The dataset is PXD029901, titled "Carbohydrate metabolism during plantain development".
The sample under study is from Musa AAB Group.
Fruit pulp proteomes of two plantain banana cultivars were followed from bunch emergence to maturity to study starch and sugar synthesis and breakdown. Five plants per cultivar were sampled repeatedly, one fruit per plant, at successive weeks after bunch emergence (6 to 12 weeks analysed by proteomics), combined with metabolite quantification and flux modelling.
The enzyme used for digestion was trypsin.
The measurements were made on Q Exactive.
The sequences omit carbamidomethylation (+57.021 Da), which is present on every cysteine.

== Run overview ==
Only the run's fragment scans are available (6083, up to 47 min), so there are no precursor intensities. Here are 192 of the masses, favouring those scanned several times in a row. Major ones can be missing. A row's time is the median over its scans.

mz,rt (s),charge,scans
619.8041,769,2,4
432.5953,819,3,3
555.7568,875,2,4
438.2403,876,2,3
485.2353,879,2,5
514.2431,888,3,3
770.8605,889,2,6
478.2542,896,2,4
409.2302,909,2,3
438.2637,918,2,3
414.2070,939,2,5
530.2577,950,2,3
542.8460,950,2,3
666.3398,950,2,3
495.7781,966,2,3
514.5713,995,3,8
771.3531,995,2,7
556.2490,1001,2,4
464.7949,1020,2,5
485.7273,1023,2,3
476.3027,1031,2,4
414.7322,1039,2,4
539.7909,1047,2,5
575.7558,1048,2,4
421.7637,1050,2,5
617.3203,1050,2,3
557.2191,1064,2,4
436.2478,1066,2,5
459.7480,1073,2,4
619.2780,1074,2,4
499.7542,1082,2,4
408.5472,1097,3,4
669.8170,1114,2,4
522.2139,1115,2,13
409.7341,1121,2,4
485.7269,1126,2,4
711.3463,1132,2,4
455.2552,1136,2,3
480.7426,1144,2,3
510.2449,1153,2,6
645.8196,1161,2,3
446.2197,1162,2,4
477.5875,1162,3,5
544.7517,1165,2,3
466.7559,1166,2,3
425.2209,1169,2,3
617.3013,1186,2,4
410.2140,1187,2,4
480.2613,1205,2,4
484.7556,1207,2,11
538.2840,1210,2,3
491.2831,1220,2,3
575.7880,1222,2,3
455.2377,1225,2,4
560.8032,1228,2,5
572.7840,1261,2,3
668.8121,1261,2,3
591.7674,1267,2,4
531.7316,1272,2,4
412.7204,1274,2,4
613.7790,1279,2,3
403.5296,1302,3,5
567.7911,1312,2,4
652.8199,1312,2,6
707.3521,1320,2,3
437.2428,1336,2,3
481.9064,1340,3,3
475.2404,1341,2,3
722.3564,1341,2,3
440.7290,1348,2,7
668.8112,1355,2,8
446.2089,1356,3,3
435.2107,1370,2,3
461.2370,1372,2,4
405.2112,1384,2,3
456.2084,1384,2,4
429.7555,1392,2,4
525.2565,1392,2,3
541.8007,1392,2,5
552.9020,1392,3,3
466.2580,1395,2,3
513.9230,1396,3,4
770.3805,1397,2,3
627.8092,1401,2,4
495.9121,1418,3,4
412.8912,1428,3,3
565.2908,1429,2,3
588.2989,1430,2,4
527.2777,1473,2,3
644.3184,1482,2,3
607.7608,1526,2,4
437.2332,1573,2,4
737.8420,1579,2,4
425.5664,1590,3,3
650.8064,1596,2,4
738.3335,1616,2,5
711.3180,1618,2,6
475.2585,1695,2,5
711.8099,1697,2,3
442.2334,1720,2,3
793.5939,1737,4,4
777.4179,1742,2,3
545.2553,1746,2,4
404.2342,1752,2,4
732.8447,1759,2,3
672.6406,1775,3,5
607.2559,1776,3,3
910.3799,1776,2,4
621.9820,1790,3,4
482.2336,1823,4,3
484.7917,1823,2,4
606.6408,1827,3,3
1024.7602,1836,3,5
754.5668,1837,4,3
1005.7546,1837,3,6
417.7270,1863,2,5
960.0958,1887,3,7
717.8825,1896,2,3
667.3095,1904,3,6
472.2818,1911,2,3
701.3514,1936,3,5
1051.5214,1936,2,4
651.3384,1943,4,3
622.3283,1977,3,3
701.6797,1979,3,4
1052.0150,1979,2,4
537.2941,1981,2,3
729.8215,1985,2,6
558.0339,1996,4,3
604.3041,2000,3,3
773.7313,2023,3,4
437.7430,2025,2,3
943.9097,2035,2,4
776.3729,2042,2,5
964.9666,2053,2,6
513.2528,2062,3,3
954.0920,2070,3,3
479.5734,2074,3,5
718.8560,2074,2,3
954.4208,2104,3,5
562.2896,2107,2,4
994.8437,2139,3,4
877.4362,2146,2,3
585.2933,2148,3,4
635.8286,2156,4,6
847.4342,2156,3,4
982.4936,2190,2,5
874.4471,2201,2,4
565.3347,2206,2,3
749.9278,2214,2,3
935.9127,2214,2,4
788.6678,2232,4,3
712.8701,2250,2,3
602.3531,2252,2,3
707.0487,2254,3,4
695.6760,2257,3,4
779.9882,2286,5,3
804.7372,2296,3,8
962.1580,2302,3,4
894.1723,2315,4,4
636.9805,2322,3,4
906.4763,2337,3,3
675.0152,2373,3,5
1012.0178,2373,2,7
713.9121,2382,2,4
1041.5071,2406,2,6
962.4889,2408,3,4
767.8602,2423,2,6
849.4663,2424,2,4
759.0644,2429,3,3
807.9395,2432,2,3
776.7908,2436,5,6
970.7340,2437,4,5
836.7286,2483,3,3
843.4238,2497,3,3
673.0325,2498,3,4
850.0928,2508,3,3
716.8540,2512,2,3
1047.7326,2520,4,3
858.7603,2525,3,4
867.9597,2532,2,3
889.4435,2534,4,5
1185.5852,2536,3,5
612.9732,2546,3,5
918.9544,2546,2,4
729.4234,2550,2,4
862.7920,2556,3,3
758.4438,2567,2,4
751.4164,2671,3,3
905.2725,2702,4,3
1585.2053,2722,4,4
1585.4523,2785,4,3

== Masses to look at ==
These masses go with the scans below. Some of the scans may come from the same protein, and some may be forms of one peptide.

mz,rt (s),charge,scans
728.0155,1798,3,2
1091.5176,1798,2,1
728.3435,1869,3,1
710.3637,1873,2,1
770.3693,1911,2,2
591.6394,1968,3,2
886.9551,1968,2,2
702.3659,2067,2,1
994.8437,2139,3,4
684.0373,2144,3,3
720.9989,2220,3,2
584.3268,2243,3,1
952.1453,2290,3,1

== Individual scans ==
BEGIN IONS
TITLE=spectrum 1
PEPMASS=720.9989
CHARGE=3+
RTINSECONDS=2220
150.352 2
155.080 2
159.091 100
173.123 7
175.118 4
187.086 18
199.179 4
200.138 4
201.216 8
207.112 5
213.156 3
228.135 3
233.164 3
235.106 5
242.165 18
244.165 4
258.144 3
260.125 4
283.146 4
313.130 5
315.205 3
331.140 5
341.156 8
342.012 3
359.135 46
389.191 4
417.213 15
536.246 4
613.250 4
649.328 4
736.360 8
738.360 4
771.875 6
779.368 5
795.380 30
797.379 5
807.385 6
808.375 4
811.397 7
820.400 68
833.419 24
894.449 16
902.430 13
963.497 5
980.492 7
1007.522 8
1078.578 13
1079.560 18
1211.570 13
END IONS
Peak identities: int. PG 155.08 | immonium W 159.09 | a3 331.14 | b3 359.14 | int. PPGH 389.19 | y8++ 417.21 | y5 536.25 | y6 649.33 | y7 736.36 | y15++ 771.88 | y16-H2O++ 811.40 | y16++ 820.40 | y8 833.42 | y9 980.49 | y10 1079.56
Interpretation: DGWYPPGHGDVFPSLMNSGK 90%
Source protein: UTP--glucose-1-phosphate uridylyltransferase (GSMUA_243010.1, A0A8D6ZUD3, Musa acuminata)

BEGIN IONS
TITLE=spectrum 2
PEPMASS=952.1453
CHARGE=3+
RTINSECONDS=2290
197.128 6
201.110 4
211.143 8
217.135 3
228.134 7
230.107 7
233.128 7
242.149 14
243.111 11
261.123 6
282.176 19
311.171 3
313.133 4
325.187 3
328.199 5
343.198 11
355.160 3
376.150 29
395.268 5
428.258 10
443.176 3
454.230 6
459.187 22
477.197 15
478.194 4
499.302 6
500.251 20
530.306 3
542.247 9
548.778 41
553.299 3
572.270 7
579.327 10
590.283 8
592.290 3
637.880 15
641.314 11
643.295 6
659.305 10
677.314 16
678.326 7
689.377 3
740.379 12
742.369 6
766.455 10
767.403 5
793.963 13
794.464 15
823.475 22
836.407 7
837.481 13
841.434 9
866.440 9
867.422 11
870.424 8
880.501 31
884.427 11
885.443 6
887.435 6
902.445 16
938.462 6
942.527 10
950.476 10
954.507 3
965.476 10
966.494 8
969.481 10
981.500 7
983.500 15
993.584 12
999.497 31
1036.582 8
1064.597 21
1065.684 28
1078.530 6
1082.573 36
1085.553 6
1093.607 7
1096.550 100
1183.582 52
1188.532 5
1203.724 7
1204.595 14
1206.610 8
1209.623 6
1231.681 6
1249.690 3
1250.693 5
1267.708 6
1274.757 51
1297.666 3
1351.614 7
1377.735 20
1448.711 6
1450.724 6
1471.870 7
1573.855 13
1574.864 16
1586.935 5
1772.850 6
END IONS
Peak identities: b2 242.15 | b3-H2O 325.19 | b3 343.20 | int. PYD 376.15 | int. VVVP 395.27 | int. PTDE 443.18 | int. PYDT 477.20 | y9++ 500.25 | int. PTDEV 542.25 | y10++ 548.78 | int. PYDTL 590.28 | y11++ 592.29 | int. PTDEVV 641.31 | int. PYDTLS 677.31 | b8 884.43 | y8 902.45 | b9 983.50 | y9 999.50 | y10-H2O 1078.53 | b10 1082.57 | y10 1096.55 | y11 1183.58 | y16 1772.85
Interpretation: IQTPTDEVVVPYDTLSPPPEDLEATK 90%
Source protein: UTP--glucose-1-phosphate uridylyltransferase (GSMUA_243010.1, A0A8D6ZUD3, Musa acuminata)

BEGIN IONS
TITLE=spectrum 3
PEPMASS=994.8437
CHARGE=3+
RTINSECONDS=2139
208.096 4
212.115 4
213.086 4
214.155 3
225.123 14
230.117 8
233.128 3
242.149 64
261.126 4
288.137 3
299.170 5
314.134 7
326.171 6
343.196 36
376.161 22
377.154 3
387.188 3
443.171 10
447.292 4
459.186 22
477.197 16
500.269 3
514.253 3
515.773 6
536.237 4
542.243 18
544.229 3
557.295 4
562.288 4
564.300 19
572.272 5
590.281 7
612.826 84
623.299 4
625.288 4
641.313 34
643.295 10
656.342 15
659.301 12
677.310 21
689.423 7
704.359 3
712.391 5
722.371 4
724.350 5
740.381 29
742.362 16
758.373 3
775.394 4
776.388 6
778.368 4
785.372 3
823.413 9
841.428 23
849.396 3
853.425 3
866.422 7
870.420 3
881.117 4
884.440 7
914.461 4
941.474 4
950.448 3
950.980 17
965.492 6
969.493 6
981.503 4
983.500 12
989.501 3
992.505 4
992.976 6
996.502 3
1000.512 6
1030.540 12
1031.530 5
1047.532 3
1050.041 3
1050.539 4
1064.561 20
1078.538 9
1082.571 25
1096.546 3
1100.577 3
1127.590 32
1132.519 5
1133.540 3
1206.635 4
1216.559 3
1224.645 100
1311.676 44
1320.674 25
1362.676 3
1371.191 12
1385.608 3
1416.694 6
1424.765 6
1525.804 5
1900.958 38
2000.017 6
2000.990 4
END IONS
Compared with scan 2, the neutral mass is about 128.10 Da heavier. Shared peaks include scan 2's b2, b3, b8, b9 and b10. Shifted by that mass, divided by the ion's charge: scan 2's y8 to 1030.54 (y9 here), y9 to 1127.59 (y10 here), y9++ to 564.30 (y10++ here), y10 to 1224.65 (y11 here), y10++ to 612.83 (y11++ here).
Peak identities: a2 214.16 | b2-NH3 225.12 | b2 242.15 | int. PTD 314.13 | b3-NH3 326.17 | b3 343.20 | y4 447.29 | int. PYDT 477.20 | y9++ 515.77 | int. PPPED 536.24 | int. PTDEV 542.24 | y10++ 564.30 | int. PYDTL 590.28 | y11++ 612.83 | int. PTDEVV 641.31 | y12++ 656.34 | int. PYDTLS 677.31 | y6 689.42 | b7 785.37 | b8-H2O 866.42 | b8 884.44 | y25+++ 914.46 | y17++ 950.98 | b9-H2O 965.49 | b9 983.50 | y18++ 1000.51 | y9 1030.54 | y19++ 1050.04 | y19++ isotope 1050.54 | b10-H2O 1064.56 | b10 1082.57 | y10 1127.59 | y11-H2O 1206.64 | y11 1224.65 | y12 1311.68 | y24++ 1320.67 | y25-NH3++ 1362.68 | y25++ 1371.19 | y13 1424.77 | y14 1525.80 | y17 1900.96 | y18 2000.02
Interpretation: IQTPTDEVVVPYDTLSPPPEDLEATKK 99%
Source protein: UTP--glucose-1-phosphate uridylyltransferase (GSMUA_243010.1, A0A8D6ZUD3, Musa acuminata)

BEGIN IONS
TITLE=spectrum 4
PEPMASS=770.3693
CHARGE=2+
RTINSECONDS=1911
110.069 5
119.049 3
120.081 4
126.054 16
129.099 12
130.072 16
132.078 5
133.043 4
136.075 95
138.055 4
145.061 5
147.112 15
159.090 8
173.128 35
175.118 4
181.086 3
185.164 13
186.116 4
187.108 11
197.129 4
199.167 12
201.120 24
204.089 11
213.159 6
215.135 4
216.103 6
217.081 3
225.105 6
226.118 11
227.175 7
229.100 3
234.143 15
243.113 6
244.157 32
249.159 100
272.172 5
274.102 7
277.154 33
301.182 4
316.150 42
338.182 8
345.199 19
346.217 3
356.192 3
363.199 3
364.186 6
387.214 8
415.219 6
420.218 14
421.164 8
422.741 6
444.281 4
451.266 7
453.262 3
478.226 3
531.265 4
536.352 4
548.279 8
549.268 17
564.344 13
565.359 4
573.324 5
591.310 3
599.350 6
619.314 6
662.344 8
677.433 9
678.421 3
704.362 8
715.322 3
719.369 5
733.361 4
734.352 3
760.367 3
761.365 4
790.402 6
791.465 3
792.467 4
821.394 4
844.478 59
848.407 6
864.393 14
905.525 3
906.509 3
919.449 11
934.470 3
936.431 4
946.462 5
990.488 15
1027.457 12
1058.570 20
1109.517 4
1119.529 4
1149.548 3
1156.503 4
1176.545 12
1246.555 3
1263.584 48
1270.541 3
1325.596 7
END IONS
Peak identities: immonium Y 136.08 | y1 147.11 | immonium W 159.09 | y2 234.14 | a2 249.16 | int. SGE 274.10 | b2 277.15 | b3 364.19 | y3 420.22 | y4 549.27 | y5 662.34 | precursor-H2O++ 761.37 | y6 790.40 | y7 919.45 | y8 990.49 | y9 1119.53 | y10 1176.55 | y11-NH3 1246.56 | y11 1263.58
Interpretation: YLSGEAEQIEWSK 99%
Source protein: UTP--glucose-1-phosphate uridylyltransferase (GSMUA_243010.1, A0A8D6ZUD3, Musa acuminata)

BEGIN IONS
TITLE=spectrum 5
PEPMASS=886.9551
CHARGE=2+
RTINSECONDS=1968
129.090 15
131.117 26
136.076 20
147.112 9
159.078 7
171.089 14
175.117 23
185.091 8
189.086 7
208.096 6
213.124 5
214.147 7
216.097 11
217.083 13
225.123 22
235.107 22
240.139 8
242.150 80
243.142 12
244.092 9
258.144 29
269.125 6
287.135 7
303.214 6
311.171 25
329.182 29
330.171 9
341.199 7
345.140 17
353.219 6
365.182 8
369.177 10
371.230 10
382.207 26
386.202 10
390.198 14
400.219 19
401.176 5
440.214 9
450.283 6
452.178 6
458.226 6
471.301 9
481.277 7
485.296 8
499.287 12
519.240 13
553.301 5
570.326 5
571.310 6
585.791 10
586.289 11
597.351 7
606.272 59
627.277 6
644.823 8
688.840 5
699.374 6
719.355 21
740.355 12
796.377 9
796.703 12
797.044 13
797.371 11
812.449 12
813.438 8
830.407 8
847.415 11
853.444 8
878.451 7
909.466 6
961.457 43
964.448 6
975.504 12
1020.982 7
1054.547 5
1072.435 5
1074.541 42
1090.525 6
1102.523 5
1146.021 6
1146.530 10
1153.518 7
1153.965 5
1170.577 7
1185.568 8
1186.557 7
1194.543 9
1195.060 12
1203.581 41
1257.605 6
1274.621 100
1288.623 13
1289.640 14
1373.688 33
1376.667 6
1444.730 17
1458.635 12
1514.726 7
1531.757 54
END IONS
Peak identities: y1 147.11 | int. SA 159.08 | int. SE-CO 189.09 | int. QS 216.10 | int. SE 217.08 | b2-NH3 225.12 | b2 242.15 | int. EN 244.09 | y2-H2O 258.14 | int. QSA-H2O 269.13 | int. QSA 287.14 | b3-H2O 311.17 | b3 329.18 | b4-H2O 382.21 | int. QSAV 386.20 | y3 390.20 | b4 400.22 | int. QISE 458.23 | b5-H2O 481.28 | b5 499.29 | y4 519.24 | b6-NH3 553.30 | b6 570.33 | y5 606.27 | y6 719.36 | b8 812.45 | y15++ 830.41 | y7 847.42 | b9-NH3 909.47 | y8 961.46 | b10 1054.55 | y9 1074.54 | y10-H2O 1185.57 | y10-NH3 1186.56 | y10 1203.58 | y11-NH3 1257.61 | y11 1274.62 | y12 1373.69 | y13 1444.73 | y14-NH3 1514.73 | y14 1531.76
Interpretation: LQSAVAELNQISENEK 99%
Source protein: UTP--glucose-1-phosphate uridylyltransferase (GSMUA_243010.1, A0A8D6ZUD3, Musa acuminata)

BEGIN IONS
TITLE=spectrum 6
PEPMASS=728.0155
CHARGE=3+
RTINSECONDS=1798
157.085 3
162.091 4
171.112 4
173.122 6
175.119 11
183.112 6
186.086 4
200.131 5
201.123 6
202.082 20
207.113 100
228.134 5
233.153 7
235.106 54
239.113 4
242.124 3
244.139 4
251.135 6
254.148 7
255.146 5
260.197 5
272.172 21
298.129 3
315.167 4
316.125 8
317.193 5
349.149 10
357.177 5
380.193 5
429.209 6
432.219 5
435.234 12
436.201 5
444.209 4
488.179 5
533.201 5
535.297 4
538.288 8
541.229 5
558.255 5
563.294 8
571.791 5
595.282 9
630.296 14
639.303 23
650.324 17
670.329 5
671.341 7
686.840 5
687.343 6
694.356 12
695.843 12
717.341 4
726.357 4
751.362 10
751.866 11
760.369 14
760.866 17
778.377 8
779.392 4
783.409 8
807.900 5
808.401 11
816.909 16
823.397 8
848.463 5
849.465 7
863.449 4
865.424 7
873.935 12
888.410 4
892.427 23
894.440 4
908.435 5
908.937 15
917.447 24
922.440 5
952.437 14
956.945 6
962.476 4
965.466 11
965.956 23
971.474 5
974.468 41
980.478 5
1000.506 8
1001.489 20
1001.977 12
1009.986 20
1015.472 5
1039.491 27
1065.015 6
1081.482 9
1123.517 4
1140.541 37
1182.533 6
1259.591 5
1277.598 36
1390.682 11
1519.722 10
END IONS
Peak identities: y1 175.12 | int. AN 186.09 | int. NS 202.08 | a2 207.11 | int. NI 228.13 | b2 235.11 | int. HT 239.11 | y2-NH3 255.15 | y2 272.17 | int. SNI 315.17 | int. NSN 316.13 | b3 349.15 | int. NIE 357.18 | int. EIH 380.19 | int. NSNI 429.21 | y3 435.23 | int. SNIE 444.21 | b5-NH3 533.20 | y4 563.29 | y10-H2O++ 630.30 | y10++ 639.30 | y5 650.32 | y11-H2O++ 686.84 | y11-H2O++ isotope 687.34 | y11++ 695.84 | y12-H2O++ 751.36 | y12-H2O++ isotope 751.87 | y12++ 760.37 | y12++ isotope 760.87 | y6 778.38 | y13-H2O++ 807.90 | y13-NH3++ 808.40 | y13++ 816.91 | y14-NH3++ 865.42 | y14++ 873.94 | b8-NH3 888.41 | y7 892.43 | y15-H2O++ 908.44 | y15-NH3++ 908.94 | y15++ 917.45 | y16-H2O++ 965.47 | y16-NH3++ 965.96 | y16++ 974.47 | y17++ 1009.99 | y8 1039.49 | y9-NH3 1123.52 | y9 1140.54 | y10-H2O 1259.59 | y10 1277.60 | y11 1390.68 | y12 1519.72
Interpretation: YANSNIEIHTFNQSQYPR 99%
Source protein: UTP--glucose-1-phosphate uridylyltransferase (GSMUA_243010.1, A0A8D6ZUD3, Musa acuminata)

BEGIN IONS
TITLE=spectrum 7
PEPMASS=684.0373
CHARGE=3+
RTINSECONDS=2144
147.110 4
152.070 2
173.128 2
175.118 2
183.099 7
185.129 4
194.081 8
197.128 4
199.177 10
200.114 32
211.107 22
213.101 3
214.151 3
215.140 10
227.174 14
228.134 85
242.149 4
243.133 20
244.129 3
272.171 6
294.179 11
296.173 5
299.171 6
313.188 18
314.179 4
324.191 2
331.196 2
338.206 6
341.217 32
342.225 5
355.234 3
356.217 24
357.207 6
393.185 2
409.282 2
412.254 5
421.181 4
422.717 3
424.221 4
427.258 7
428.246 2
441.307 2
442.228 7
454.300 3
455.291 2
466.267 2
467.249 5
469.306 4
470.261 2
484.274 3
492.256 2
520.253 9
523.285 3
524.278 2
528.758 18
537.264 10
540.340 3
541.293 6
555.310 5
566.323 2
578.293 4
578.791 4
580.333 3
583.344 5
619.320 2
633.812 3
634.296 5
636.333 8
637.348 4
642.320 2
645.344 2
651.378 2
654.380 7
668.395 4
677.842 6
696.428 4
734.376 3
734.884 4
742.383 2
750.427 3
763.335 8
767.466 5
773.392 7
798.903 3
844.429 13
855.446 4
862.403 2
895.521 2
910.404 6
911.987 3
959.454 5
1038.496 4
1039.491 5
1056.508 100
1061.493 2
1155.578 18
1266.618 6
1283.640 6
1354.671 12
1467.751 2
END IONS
Peak identities: int. IA 185.13 | int. VP 197.13 | b2-NH3 211.11 | int. LE-CO 215.14 | int. LL 227.17 | b2 228.13 | int. QL 242.15 | int. LE 243.13 | y2 294.18 | int. AQV 299.17 | int. IAQ 313.19 | b3-NH3 324.19 | int. LLE-H2O 338.21 | b3 341.22 | int. QLL 355.23 | int. LLE 356.22 | int. IAQV 412.25 | int. PDAH 421.18 | y7++ 422.72 | int. EIAQ 442.23 | b4 454.30 | int. QLLE 484.27 | int. PDAHV 520.25 | y9++ 528.76 | y4 537.26 | b5-NH3 566.32 | y10++ 578.29 | y10++ isotope 578.79 | b5 583.34 | y11-NH3++ 633.81 | int. PDAHVN 634.30 | y5 636.33 | y11++ 642.32 | y12++ 677.84 | b6 696.43 | y13++ 734.38 | y13++ isotope 734.88 | b7 767.47 | y6 773.39 | y14++ 798.90 | y7 844.43 | y15++ 855.45 | b8 895.52 | y16++ 911.99 | y8 959.45 | y9-H2O 1038.50 | y9-NH3 1039.49 | y9 1056.51 | y10 1155.58 | y11-NH3 1266.62 | y11 1283.64 | y12 1354.67 | y13 1467.75
Interpretation: VQLLEIAQVPDAHVNEFK 99%
Source protein: UTP--glucose-1-phosphate uridylyltransferase (GSMUA_243010.1, A0A8D6ZUD3, Musa acuminata)

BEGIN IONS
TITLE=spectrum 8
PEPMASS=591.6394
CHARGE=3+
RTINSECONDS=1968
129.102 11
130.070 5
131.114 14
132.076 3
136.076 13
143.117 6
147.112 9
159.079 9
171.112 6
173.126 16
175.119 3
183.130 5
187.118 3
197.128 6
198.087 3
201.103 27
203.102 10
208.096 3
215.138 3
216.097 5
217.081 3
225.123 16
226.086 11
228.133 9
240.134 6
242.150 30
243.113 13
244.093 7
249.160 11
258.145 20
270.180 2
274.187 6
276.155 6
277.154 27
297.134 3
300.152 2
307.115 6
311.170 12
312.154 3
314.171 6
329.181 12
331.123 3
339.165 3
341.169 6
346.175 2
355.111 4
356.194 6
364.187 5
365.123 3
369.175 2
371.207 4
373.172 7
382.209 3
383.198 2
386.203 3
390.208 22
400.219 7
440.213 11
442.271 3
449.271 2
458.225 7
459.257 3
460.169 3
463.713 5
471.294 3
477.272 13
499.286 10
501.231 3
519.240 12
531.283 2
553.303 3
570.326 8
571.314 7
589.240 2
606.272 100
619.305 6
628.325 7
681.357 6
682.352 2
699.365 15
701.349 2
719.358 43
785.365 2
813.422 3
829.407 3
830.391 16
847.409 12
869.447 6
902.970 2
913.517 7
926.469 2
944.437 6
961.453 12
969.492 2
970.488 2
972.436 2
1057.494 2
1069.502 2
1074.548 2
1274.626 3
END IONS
Same neutral mass as scan 5, at another charge and at about the same time. Shared peaks include that scan's y1, y4, y5, y6, y7, y8, y9 and y11.
Peak identities: y1-H2O 129.10 | y2-NH3++ 130.07 | int. AV-CO 143.12 | y1 147.11 | int. AV 171.11 | int. QS-H2O 198.09 | int. QS 216.10 | int. SE 217.08 | b2-NH3 225.12 | int. LN 228.13 | b2 242.15 | int. EN 244.09 | y2-H2O 258.15 | y2 276.16 | int. VAE 300.15 | b3-H2O 311.17 | b3-NH3 312.15 | int. AEL 314.17 | b3 329.18 | int. SEN 331.12 | int. LNQ 356.19 | y3-NH3 373.17 | b4-H2O 382.21 | b4-NH3 383.20 | int. QSAV 386.20 | b4 400.22 | int. QISE 458.23 | int. SENE 460.17 | a5 471.29 | b5 499.29 | y4-H2O 501.23 | y4 519.24 | b6-NH3 553.30 | b6 570.33 | y5-NH3 589.24 | y5 606.27 | b7-H2O 681.36 | b7 699.37 | y6-H2O 701.35 | y6 719.36 | y7-H2O 829.41 | y7-NH3 830.39 | y7 847.41 | y8-NH3 944.44 | y8 961.45 | y9 1074.55 | y11 1274.63
Interpretation: LQSAVAELNQISENEK 99%
Source protein: UTP--glucose-1-phosphate uridylyltransferase (GSMUA_243010.1, A0A8D6ZUD3, Musa acuminata)

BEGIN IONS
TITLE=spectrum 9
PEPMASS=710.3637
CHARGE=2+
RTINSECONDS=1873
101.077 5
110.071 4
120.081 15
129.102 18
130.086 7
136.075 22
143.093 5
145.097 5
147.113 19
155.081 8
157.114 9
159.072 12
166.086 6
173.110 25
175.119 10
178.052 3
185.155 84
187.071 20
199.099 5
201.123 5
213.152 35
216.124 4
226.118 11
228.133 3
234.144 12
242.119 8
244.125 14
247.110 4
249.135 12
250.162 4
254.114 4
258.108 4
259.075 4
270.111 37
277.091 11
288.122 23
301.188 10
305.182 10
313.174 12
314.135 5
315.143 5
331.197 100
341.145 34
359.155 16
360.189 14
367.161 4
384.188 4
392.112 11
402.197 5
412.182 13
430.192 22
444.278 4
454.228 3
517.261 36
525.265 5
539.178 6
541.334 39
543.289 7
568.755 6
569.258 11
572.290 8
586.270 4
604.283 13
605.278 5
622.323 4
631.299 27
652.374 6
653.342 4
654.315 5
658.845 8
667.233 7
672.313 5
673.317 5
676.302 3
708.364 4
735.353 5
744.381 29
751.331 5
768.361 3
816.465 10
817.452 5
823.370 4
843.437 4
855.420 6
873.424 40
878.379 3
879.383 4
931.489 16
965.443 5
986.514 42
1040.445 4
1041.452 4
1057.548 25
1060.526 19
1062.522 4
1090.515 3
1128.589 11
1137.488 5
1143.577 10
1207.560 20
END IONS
Peak identities: immonium F 120.08 | y1-H2O 129.10 | y1-NH3 130.09 | y1 147.11 | y2 234.14 | y3 331.20 | b3 360.19 | int. M(+15.99)ED 392.11 | y4 444.28 | int. M(+15.99)EDF 539.18 | y5 541.33 | y10-CH4SO++ 572.29 | y10++ 604.28 | y6-NH3 652.37 | b6 751.33 | y7 816.47 | b7 879.38 | y8 931.49 | y9 1060.53 | y10 1207.56
Interpretation: LVM(+15.99)EDFQPLPSK 99%
Source protein: UTP--glucose-1-phosphate uridylyltransferase (GSMUA_243010.1, A0A8D6ZUD3, Musa acuminata)

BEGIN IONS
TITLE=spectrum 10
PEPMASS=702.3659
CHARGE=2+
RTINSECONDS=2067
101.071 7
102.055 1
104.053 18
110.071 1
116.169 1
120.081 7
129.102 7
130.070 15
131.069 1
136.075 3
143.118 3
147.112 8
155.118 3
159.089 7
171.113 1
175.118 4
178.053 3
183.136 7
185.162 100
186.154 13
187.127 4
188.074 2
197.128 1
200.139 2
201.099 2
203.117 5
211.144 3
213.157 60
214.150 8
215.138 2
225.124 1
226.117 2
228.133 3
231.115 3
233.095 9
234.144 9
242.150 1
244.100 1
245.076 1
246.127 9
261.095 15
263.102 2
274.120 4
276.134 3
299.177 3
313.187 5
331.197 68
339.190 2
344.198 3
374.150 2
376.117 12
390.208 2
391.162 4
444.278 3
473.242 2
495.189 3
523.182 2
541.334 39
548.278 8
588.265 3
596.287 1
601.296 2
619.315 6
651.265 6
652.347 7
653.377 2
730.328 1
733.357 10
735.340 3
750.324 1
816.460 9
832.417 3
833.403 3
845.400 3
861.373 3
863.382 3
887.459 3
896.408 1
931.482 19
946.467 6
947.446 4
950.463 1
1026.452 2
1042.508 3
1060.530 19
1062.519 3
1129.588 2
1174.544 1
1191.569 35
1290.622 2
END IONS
Compared with scan 9, the neutral mass is about 16.00 Da lighter. Shared peaks include that scan's y1, y2, y3, y4, y5, y7, y8 and y9. Shifted by that mass, divided by the ion's charge: scan 9's b3 to 344.20, b6 to 735.34, b7 to 863.38, y10 to 1191.57, y10++ to 596.29.
Peak identities: immonium Q 101.07 | immonium E 102.06 | immonium M 104.05 | immonium F 120.08 | y1-H2O 129.10 | y1 147.11 | a2 185.16 | int. PL 211.14 | b2 213.16 | int. QP 226.12 | int. VM 231.12 | y2 234.14 | int. ED 245.08 | int. DF 263.10 | int. FQ 276.13 | y3-H2O 313.19 | y3 331.20 | b3 344.20 | int. MED 376.12 | int. DFQ 391.16 | y4 444.28 | b4 473.24 | int. MEDF 523.18 | y5 541.33 | b5 588.27 | y10++ 596.29 | b6 735.34 | y7 816.46 | b7 863.38 | y8 931.48 | y9-H2O 1042.51 | y9 1060.53 | y10-NH3 1174.54 | y10 1191.57 | y11 1290.62
Interpretation: LVMEDFQPLPSK 99%
Source protein: UTP--glucose-1-phosphate uridylyltransferase (GSMUA_243010.1, A0A8D6ZUD3, Musa acuminata)

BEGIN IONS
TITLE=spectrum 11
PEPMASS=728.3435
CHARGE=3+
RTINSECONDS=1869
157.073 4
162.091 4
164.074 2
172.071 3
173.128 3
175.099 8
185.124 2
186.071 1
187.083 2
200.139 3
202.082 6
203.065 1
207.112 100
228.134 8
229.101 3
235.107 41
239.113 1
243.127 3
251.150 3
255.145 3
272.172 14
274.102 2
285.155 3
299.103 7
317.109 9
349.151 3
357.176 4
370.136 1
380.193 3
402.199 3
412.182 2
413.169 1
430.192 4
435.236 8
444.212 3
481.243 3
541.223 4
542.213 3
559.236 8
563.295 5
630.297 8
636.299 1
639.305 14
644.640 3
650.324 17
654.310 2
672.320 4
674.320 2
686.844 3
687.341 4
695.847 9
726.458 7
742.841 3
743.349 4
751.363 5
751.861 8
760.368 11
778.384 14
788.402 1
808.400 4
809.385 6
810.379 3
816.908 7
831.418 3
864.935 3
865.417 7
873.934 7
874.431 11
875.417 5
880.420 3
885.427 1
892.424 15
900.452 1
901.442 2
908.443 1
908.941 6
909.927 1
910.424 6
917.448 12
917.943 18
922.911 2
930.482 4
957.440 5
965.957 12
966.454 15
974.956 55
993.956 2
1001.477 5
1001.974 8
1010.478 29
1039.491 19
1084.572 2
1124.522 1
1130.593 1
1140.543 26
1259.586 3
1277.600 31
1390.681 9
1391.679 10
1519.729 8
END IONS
Relative to scan 6, this peptide measures about 0.98 Da heavier. Recurring here: scan 6's y9, y10, y10++, y11, y11++, y12, y12++ and y13++. Moved by the same mass, divided by the ion's charge: that scan's y14++ to 874.43, y15++ to 917.94, y16++ to 974.96, y17++ to 1010.48.
Peak identities: int. NS 202.08 | int. SN(+0.98) 203.07 | a2 207.11 | b2 235.11 | int. HT 239.11 | int. IH 251.15 | y2-NH3 255.15 | y2 272.17 | int. NSN(+0.98) 317.11 | b3 349.15 | int. EIH 380.19 | int. NSN(+0.98)I 430.19 | y3 435.24 | int. EIHT 481.24 | y4 563.30 | y10-H2O++ 630.30 | y10++ 639.31 | y5 650.32 | y11-H2O++ 686.84 | y11-H2O++ isotope 687.34 | y11++ 695.85 | y12-H2O++ 751.36 | y12-NH3++ 751.86 | y12++ 760.37 | y6 778.38 | y13-NH3++ 808.40 | y13++ 816.91 | y14-H2O++ 865.42 | y14++ 874.43 | y7 892.42 | y15-H2O++ 908.94 | y15++ 917.94 | y16-H2O++ 965.96 | y16-NH3++ 966.45 | y16++ 974.96 | y17-H2O++ 1001.48 | y17-NH3++ 1001.97 | y17++ 1010.48 | y8 1039.49 | y9 1140.54 | y10-H2O 1259.59 | y10 1277.60 | y11 1390.68 | y11 isotope 1391.68 | y12 1519.73
Interpretation: YANSN(+0.98)IEIHTFNQSQYPR 65% / YAN(+0.98)SNIEIHTFNQSQYPR 30%
The doubt is over which residue is modified.
Source protein: UTP--glucose-1-phosphate uridylyltransferase (GSMUA_243010.1, A0A8D6ZUD3, Musa acuminata)

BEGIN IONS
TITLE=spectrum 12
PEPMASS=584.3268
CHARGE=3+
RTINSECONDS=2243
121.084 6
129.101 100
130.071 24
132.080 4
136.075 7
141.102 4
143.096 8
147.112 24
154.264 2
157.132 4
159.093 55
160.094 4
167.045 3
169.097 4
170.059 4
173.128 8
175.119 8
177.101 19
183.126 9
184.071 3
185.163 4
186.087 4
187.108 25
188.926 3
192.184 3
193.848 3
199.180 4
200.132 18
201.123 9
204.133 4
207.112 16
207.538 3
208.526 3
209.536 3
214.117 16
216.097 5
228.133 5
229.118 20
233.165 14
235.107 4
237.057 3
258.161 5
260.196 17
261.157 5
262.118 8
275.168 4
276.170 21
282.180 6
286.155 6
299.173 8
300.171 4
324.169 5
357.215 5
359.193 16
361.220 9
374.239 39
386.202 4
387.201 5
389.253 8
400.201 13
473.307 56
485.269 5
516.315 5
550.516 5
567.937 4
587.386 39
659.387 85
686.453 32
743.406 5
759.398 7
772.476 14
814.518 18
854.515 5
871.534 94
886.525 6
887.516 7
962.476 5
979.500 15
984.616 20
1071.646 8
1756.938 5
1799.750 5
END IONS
Peak identities: y1-H2O 129.10 | y1 147.11 | immonium W 159.09 | immonium W isotope 160.09 | b2-H2O 258.16 | y2 260.20 | b2 276.17 | y3-NH3 357.22 | y3 374.24 | b3 389.25 | y4 473.31 | y5 659.39 | y6 772.48 | b8-NH3 962.48 | b8 979.50
Interpretation: FKIFNTNNLWVNLK 99%
Source protein: UTP--glucose-1-phosphate uridylyltransferase (GSMUA_243010.1, A0A8D6ZUD3, Musa acuminata)

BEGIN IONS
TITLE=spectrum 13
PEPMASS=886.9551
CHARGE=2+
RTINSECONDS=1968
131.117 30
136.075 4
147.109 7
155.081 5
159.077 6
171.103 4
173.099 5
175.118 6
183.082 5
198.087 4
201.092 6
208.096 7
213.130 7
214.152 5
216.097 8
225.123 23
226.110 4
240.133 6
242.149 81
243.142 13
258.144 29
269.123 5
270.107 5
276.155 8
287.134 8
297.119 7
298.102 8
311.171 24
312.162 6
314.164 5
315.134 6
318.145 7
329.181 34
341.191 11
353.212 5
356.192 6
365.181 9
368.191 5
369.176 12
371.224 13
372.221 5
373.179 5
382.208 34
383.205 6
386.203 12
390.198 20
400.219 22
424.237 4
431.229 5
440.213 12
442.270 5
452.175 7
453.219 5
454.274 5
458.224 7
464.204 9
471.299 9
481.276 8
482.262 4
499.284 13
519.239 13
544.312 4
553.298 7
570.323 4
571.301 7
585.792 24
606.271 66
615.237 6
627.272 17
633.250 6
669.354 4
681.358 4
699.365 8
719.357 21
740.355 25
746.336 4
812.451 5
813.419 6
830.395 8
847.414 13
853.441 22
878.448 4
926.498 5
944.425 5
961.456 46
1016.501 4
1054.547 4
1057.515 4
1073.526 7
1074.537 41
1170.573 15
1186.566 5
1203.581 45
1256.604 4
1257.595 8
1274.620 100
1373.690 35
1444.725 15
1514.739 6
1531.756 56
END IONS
Same precursor as scan 5 and at about the same time. The peaks in common include scan 5's y7, y8, y9, y10, y11, y12, y13 and y14.
Peak identities: int. SA 159.08 | int. QS-H2O 198.09 | a2 214.15 | int. QS 216.10 | b2-NH3 225.12 | b2 242.15 | y2-H2O 258.14 | int. QSA-H2O 269.12 | y2 276.16 | int. QSA 287.13 | b3-H2O 311.17 | b3 329.18 | int. LNQ 356.19 | a4 372.22 | b4-H2O 382.21 | int. QSAV 386.20 | y3 390.20 | b4 400.22 | int. QISE 458.22 | b5-H2O 481.28 | b5-NH3 482.26 | b5 499.28 | y4 519.24 | b6-NH3 553.30 | b6 570.32 | y5 606.27 | b7-H2O 681.36 | b7 699.37 | y6 719.36 | b8 812.45 | y7-NH3 830.40 | y7 847.41 | precursor-NH3++ 878.45 | b9 926.50 | y8-NH3 944.43 | y8 961.46 | b10 1054.55 | y9-NH3 1057.52 | y9 1074.54 | y10-NH3 1186.57 | y10 1203.58 | y11-H2O 1256.60 | y11-NH3 1257.60 | y11 1274.62 | y12 1373.69 | y13 1444.73 | y14-NH3 1514.74 | y14 1531.76
Interpretation: LQSAVAELNQISENEK 99%
Source protein: UTP--glucose-1-phosphate uridylyltransferase (GSMUA_243010.1, A0A8D6ZUD3, Musa acuminata)

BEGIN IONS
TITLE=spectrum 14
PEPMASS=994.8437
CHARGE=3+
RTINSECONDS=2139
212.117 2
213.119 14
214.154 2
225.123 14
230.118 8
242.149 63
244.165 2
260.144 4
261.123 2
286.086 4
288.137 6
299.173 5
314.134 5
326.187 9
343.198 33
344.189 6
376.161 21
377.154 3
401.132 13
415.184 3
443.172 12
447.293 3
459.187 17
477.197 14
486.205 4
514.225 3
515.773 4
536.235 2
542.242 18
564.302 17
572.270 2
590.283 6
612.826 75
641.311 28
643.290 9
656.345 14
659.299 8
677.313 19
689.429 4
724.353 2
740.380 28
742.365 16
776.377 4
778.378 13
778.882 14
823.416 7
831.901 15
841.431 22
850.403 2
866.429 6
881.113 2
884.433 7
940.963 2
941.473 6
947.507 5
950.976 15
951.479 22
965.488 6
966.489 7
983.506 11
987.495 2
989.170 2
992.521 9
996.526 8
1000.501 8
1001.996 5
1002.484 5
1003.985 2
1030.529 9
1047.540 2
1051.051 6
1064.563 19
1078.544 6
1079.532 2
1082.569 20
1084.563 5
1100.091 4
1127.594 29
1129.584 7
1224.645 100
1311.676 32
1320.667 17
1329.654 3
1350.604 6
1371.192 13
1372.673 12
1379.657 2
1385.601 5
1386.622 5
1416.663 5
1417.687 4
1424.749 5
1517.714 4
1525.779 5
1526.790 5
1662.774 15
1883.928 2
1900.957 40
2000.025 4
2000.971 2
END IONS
The same precursor as scan 3 and at about the same time. Recurring here: scan 3's y12++, y13, y17, y17++, y18, y18++, y24++ and y25++.
Peak identities: a2 214.15 | b2-NH3 225.12 | b2 242.15 | int. PY 261.12 | int. PTD 314.13 | b3 343.20 | int. TPTD 415.18 | y4 447.29 | int. PYDT 477.20 | y9++ 515.77 | int. PPPED 536.24 | int. PTDEV 542.24 | y10++ 564.30 | int. PYDTL 590.28 | y11++ 612.83 | int. PTDEVV 641.31 | y12++ 656.35 | int. PYDTLS 677.31 | y6 689.43 | b8-H2O 866.43 | b8 884.43 | y17++ 950.98 | y17++ isotope 951.48 | b9-H2O 965.49 | b9-NH3 966.49 | b9 983.51 | precursor-NH3+++ 989.17 | y18++ 1000.50 | y9 1030.53 | b10-H2O 1064.56 | b10 1082.57 | y10 1127.59 | y11 1224.65 | y12 1311.68 | y24++ 1320.67 | y25++ 1371.19 | y13 1424.75 | y17-NH3 1883.93 | y17 1900.96 | y18 2000.03
Interpretation: IQTPTDEVVVPYDTLSPPPEDLEATKK 90%
Source protein: UTP--glucose-1-phosphate uridylyltransferase (GSMUA_243010.1, A0A8D6ZUD3, Musa acuminata)

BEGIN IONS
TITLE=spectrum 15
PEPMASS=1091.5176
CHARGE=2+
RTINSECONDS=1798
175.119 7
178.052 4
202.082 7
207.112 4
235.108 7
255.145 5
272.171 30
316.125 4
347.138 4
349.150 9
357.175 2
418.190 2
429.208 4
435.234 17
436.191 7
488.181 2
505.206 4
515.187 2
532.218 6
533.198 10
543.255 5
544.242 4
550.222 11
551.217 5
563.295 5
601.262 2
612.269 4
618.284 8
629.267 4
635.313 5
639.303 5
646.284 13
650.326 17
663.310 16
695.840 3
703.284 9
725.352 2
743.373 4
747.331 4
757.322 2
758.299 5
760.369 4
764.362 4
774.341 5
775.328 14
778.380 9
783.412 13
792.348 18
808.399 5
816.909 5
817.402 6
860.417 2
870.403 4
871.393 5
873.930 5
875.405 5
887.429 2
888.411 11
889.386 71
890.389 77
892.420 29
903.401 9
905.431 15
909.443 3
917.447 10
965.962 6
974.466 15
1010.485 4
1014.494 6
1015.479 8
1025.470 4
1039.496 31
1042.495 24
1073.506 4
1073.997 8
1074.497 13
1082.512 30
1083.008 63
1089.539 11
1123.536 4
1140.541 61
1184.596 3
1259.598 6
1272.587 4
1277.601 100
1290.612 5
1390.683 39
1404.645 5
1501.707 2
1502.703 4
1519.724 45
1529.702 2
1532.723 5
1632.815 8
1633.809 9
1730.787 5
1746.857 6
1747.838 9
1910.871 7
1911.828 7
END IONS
The same neutral mass as scan 6, at another charge and at about the same time. The peaks in common include that scan's y11, y11++, y12, y12++, y13++, y14++, y15++ and y16++.
Peak identities: y1 175.12 | int. NS 202.08 | a2 207.11 | b2 235.11 | y2-NH3 255.15 | y2 272.17 | int. NSN 316.13 | b3 349.15 | int. NIE 357.18 | int. NSNI 429.21 | y3 435.23 | b5-H2O 532.22 | b5-NH3 533.20 | b5 550.22 | y4 563.30 | a6 635.31 | y10++ 639.30 | b6-NH3 646.28 | y5 650.33 | b6 663.31 | y11++ 695.84 | y12++ 760.37 | b7-H2O 774.34 | b7-NH3 775.33 | y6 778.38 | b7 792.35 | y13-NH3++ 808.40 | y13++ 816.91 | y14++ 873.93 | y7-NH3 875.41 | b8-H2O 887.43 | b8-NH3 888.41 | y7 892.42 | b8 905.43 | y15++ 917.45 | y16-NH3++ 965.96 | y16++ 974.47 | a9 1014.49 | b9-NH3 1025.47 | y8 1039.50 | b9 1042.50 | precursor-H2O++ 1082.51 | precursor-NH3++ 1083.01 | y9 1140.54 | y10-H2O 1259.60 | b11-H2O 1272.59 | y10 1277.60 | b11 1290.61 | y11 1390.68 | b12 1404.65 | y12-H2O 1501.71 | y12-NH3 1502.70 | y12 1519.72 | b13 1532.72 | y13 1632.82 | y13 isotope 1633.81 | b15-NH3 1730.79 | y14 1746.86 | b16 1910.87
Interpretation: YANSNIEIHTFNQSQYPR 99%
Source protein: UTP--glucose-1-phosphate uridylyltransferase (GSMUA_243010.1, A0A8D6ZUD3, Musa acuminata)

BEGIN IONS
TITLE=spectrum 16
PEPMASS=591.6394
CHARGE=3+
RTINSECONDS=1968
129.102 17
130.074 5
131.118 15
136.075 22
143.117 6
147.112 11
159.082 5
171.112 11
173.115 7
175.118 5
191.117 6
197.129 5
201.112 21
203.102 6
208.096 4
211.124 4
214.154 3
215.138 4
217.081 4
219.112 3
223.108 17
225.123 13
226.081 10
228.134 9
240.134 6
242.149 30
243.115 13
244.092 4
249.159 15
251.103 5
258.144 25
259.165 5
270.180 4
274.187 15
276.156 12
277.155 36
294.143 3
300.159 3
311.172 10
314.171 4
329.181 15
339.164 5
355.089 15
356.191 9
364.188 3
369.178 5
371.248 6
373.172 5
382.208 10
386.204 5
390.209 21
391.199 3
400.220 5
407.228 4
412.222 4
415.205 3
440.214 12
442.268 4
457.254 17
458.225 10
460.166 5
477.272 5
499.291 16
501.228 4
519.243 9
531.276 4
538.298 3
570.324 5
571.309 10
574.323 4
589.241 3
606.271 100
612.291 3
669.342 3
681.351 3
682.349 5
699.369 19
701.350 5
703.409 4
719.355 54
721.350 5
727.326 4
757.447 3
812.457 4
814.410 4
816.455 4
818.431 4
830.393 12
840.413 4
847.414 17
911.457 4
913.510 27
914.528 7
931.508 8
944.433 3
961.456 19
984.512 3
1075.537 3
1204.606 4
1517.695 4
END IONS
Same precursor as scan 8 and at about the same time. Shared peaks include scan 8's b7, y1, y2, y4, y5, y6, y7 and y8.
Peak identities: y1-H2O 129.10 | int. AV-CO 143.12 | y1 147.11 | int. AV 171.11 | a2 214.15 | int. SE 217.08 | b2-NH3 225.12 | int. EN-H2O 226.08 | int. LN 228.13 | b2 242.15 | int. EN 244.09 | y2-H2O 258.14 | y2 276.16 | b3-H2O 311.17 | int. AEL 314.17 | b3 329.18 | int. LNQ 356.19 | y3-NH3 373.17 | b4-H2O 382.21 | int. QSAV 386.20 | b4 400.22 | y7-H2O++ 415.21 | int. QISE 458.23 | int. SENE 460.17 | b5 499.29 | y4-H2O 501.23 | y4 519.24 | b6 570.32 | y5-NH3 589.24 | y5 606.27 | b7-H2O 681.35 | b7-NH3 682.35 | b7 699.37 | y6-H2O 701.35 | y6 719.36 | b8 812.46 | y7-NH3 830.39 | y7 847.41 | y8-NH3 944.43 | y8 961.46
Interpretation: LQSAVAELNQISENEK 99%
Source protein: UTP--glucose-1-phosphate uridylyltransferase (GSMUA_243010.1, A0A8D6ZUD3, Musa acuminata)

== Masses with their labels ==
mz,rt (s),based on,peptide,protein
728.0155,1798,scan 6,YANSNIEIHTFNQSQYPR,UTP--glucose-1-phosphate uridylyltransferase (A0A8D6ZUD3)
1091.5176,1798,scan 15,YANSNIEIHTFNQSQYPR,UTP--glucose-1-phosphate uridylyltransferase (A0A8D6ZUD3)
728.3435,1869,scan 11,YANSN(+0.98)IEIHTFNQSQYPR (site uncertain),UTP--glucose-1-phosphate uridylyltransferase (A0A8D6ZUD3)
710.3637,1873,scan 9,LVM(+15.99)EDFQPLPSK,UTP--glucose-1-phosphate uridylyltransferase (A0A8D6ZUD3)
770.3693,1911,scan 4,YLSGEAEQIEWSK,UTP--glucose-1-phosphate uridylyltransferase (A0A8D6ZUD3)
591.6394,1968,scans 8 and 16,LQSAVAELNQISENEK,UTP--glucose-1-phosphate uridylyltransferase (A0A8D6ZUD3)
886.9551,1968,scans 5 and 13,LQSAVAELNQISENEK,UTP--glucose-1-phosphate uridylyltransferase (A0A8D6ZUD3)
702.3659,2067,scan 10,LVMEDFQPLPSK,UTP--glucose-1-phosphate uridylyltransferase (A0A8D6ZUD3)
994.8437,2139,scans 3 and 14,IQTPTDEVVVPYDTLSPPPEDLEATKK,UTP--glucose-1-phosphate uridylyltransferase (A0A8D6ZUD3)
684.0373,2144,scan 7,VQLLEIAQVPDAHVNEFK,UTP--glucose-1-phosphate uridylyltransferase (A0A8D6ZUD3)
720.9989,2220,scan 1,DGWYPPGHGDVFPSLMNSGK,UTP--glucose-1-phosphate uridylyltransferase (A0A8D6ZUD3)
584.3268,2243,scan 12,FKIFNTNNLWVNLK,UTP--glucose-1-phosphate uridylyltransferase (A0A8D6ZUD3)
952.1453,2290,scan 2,IQTPTDEVVVPYDTLSPPPEDLEATK,UTP--glucose-1-phosphate uridylyltransferase (A0A8D6ZUD3)

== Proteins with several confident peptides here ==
- Scans 1, 2, 3, 4, 5, 6, 7, 8, 9, 10, 11, 12, 13, 14, 15 and 16: 9 peptides of UTP--glucose-1-phosphate uridylyltransferase (GSMUA_243010.1, A0A8D6ZUD3, Musa acuminata). These scans cover residues 34-49, 59-98, 173-202, 208-227, 290-307 and 312-325 of its 492 residues.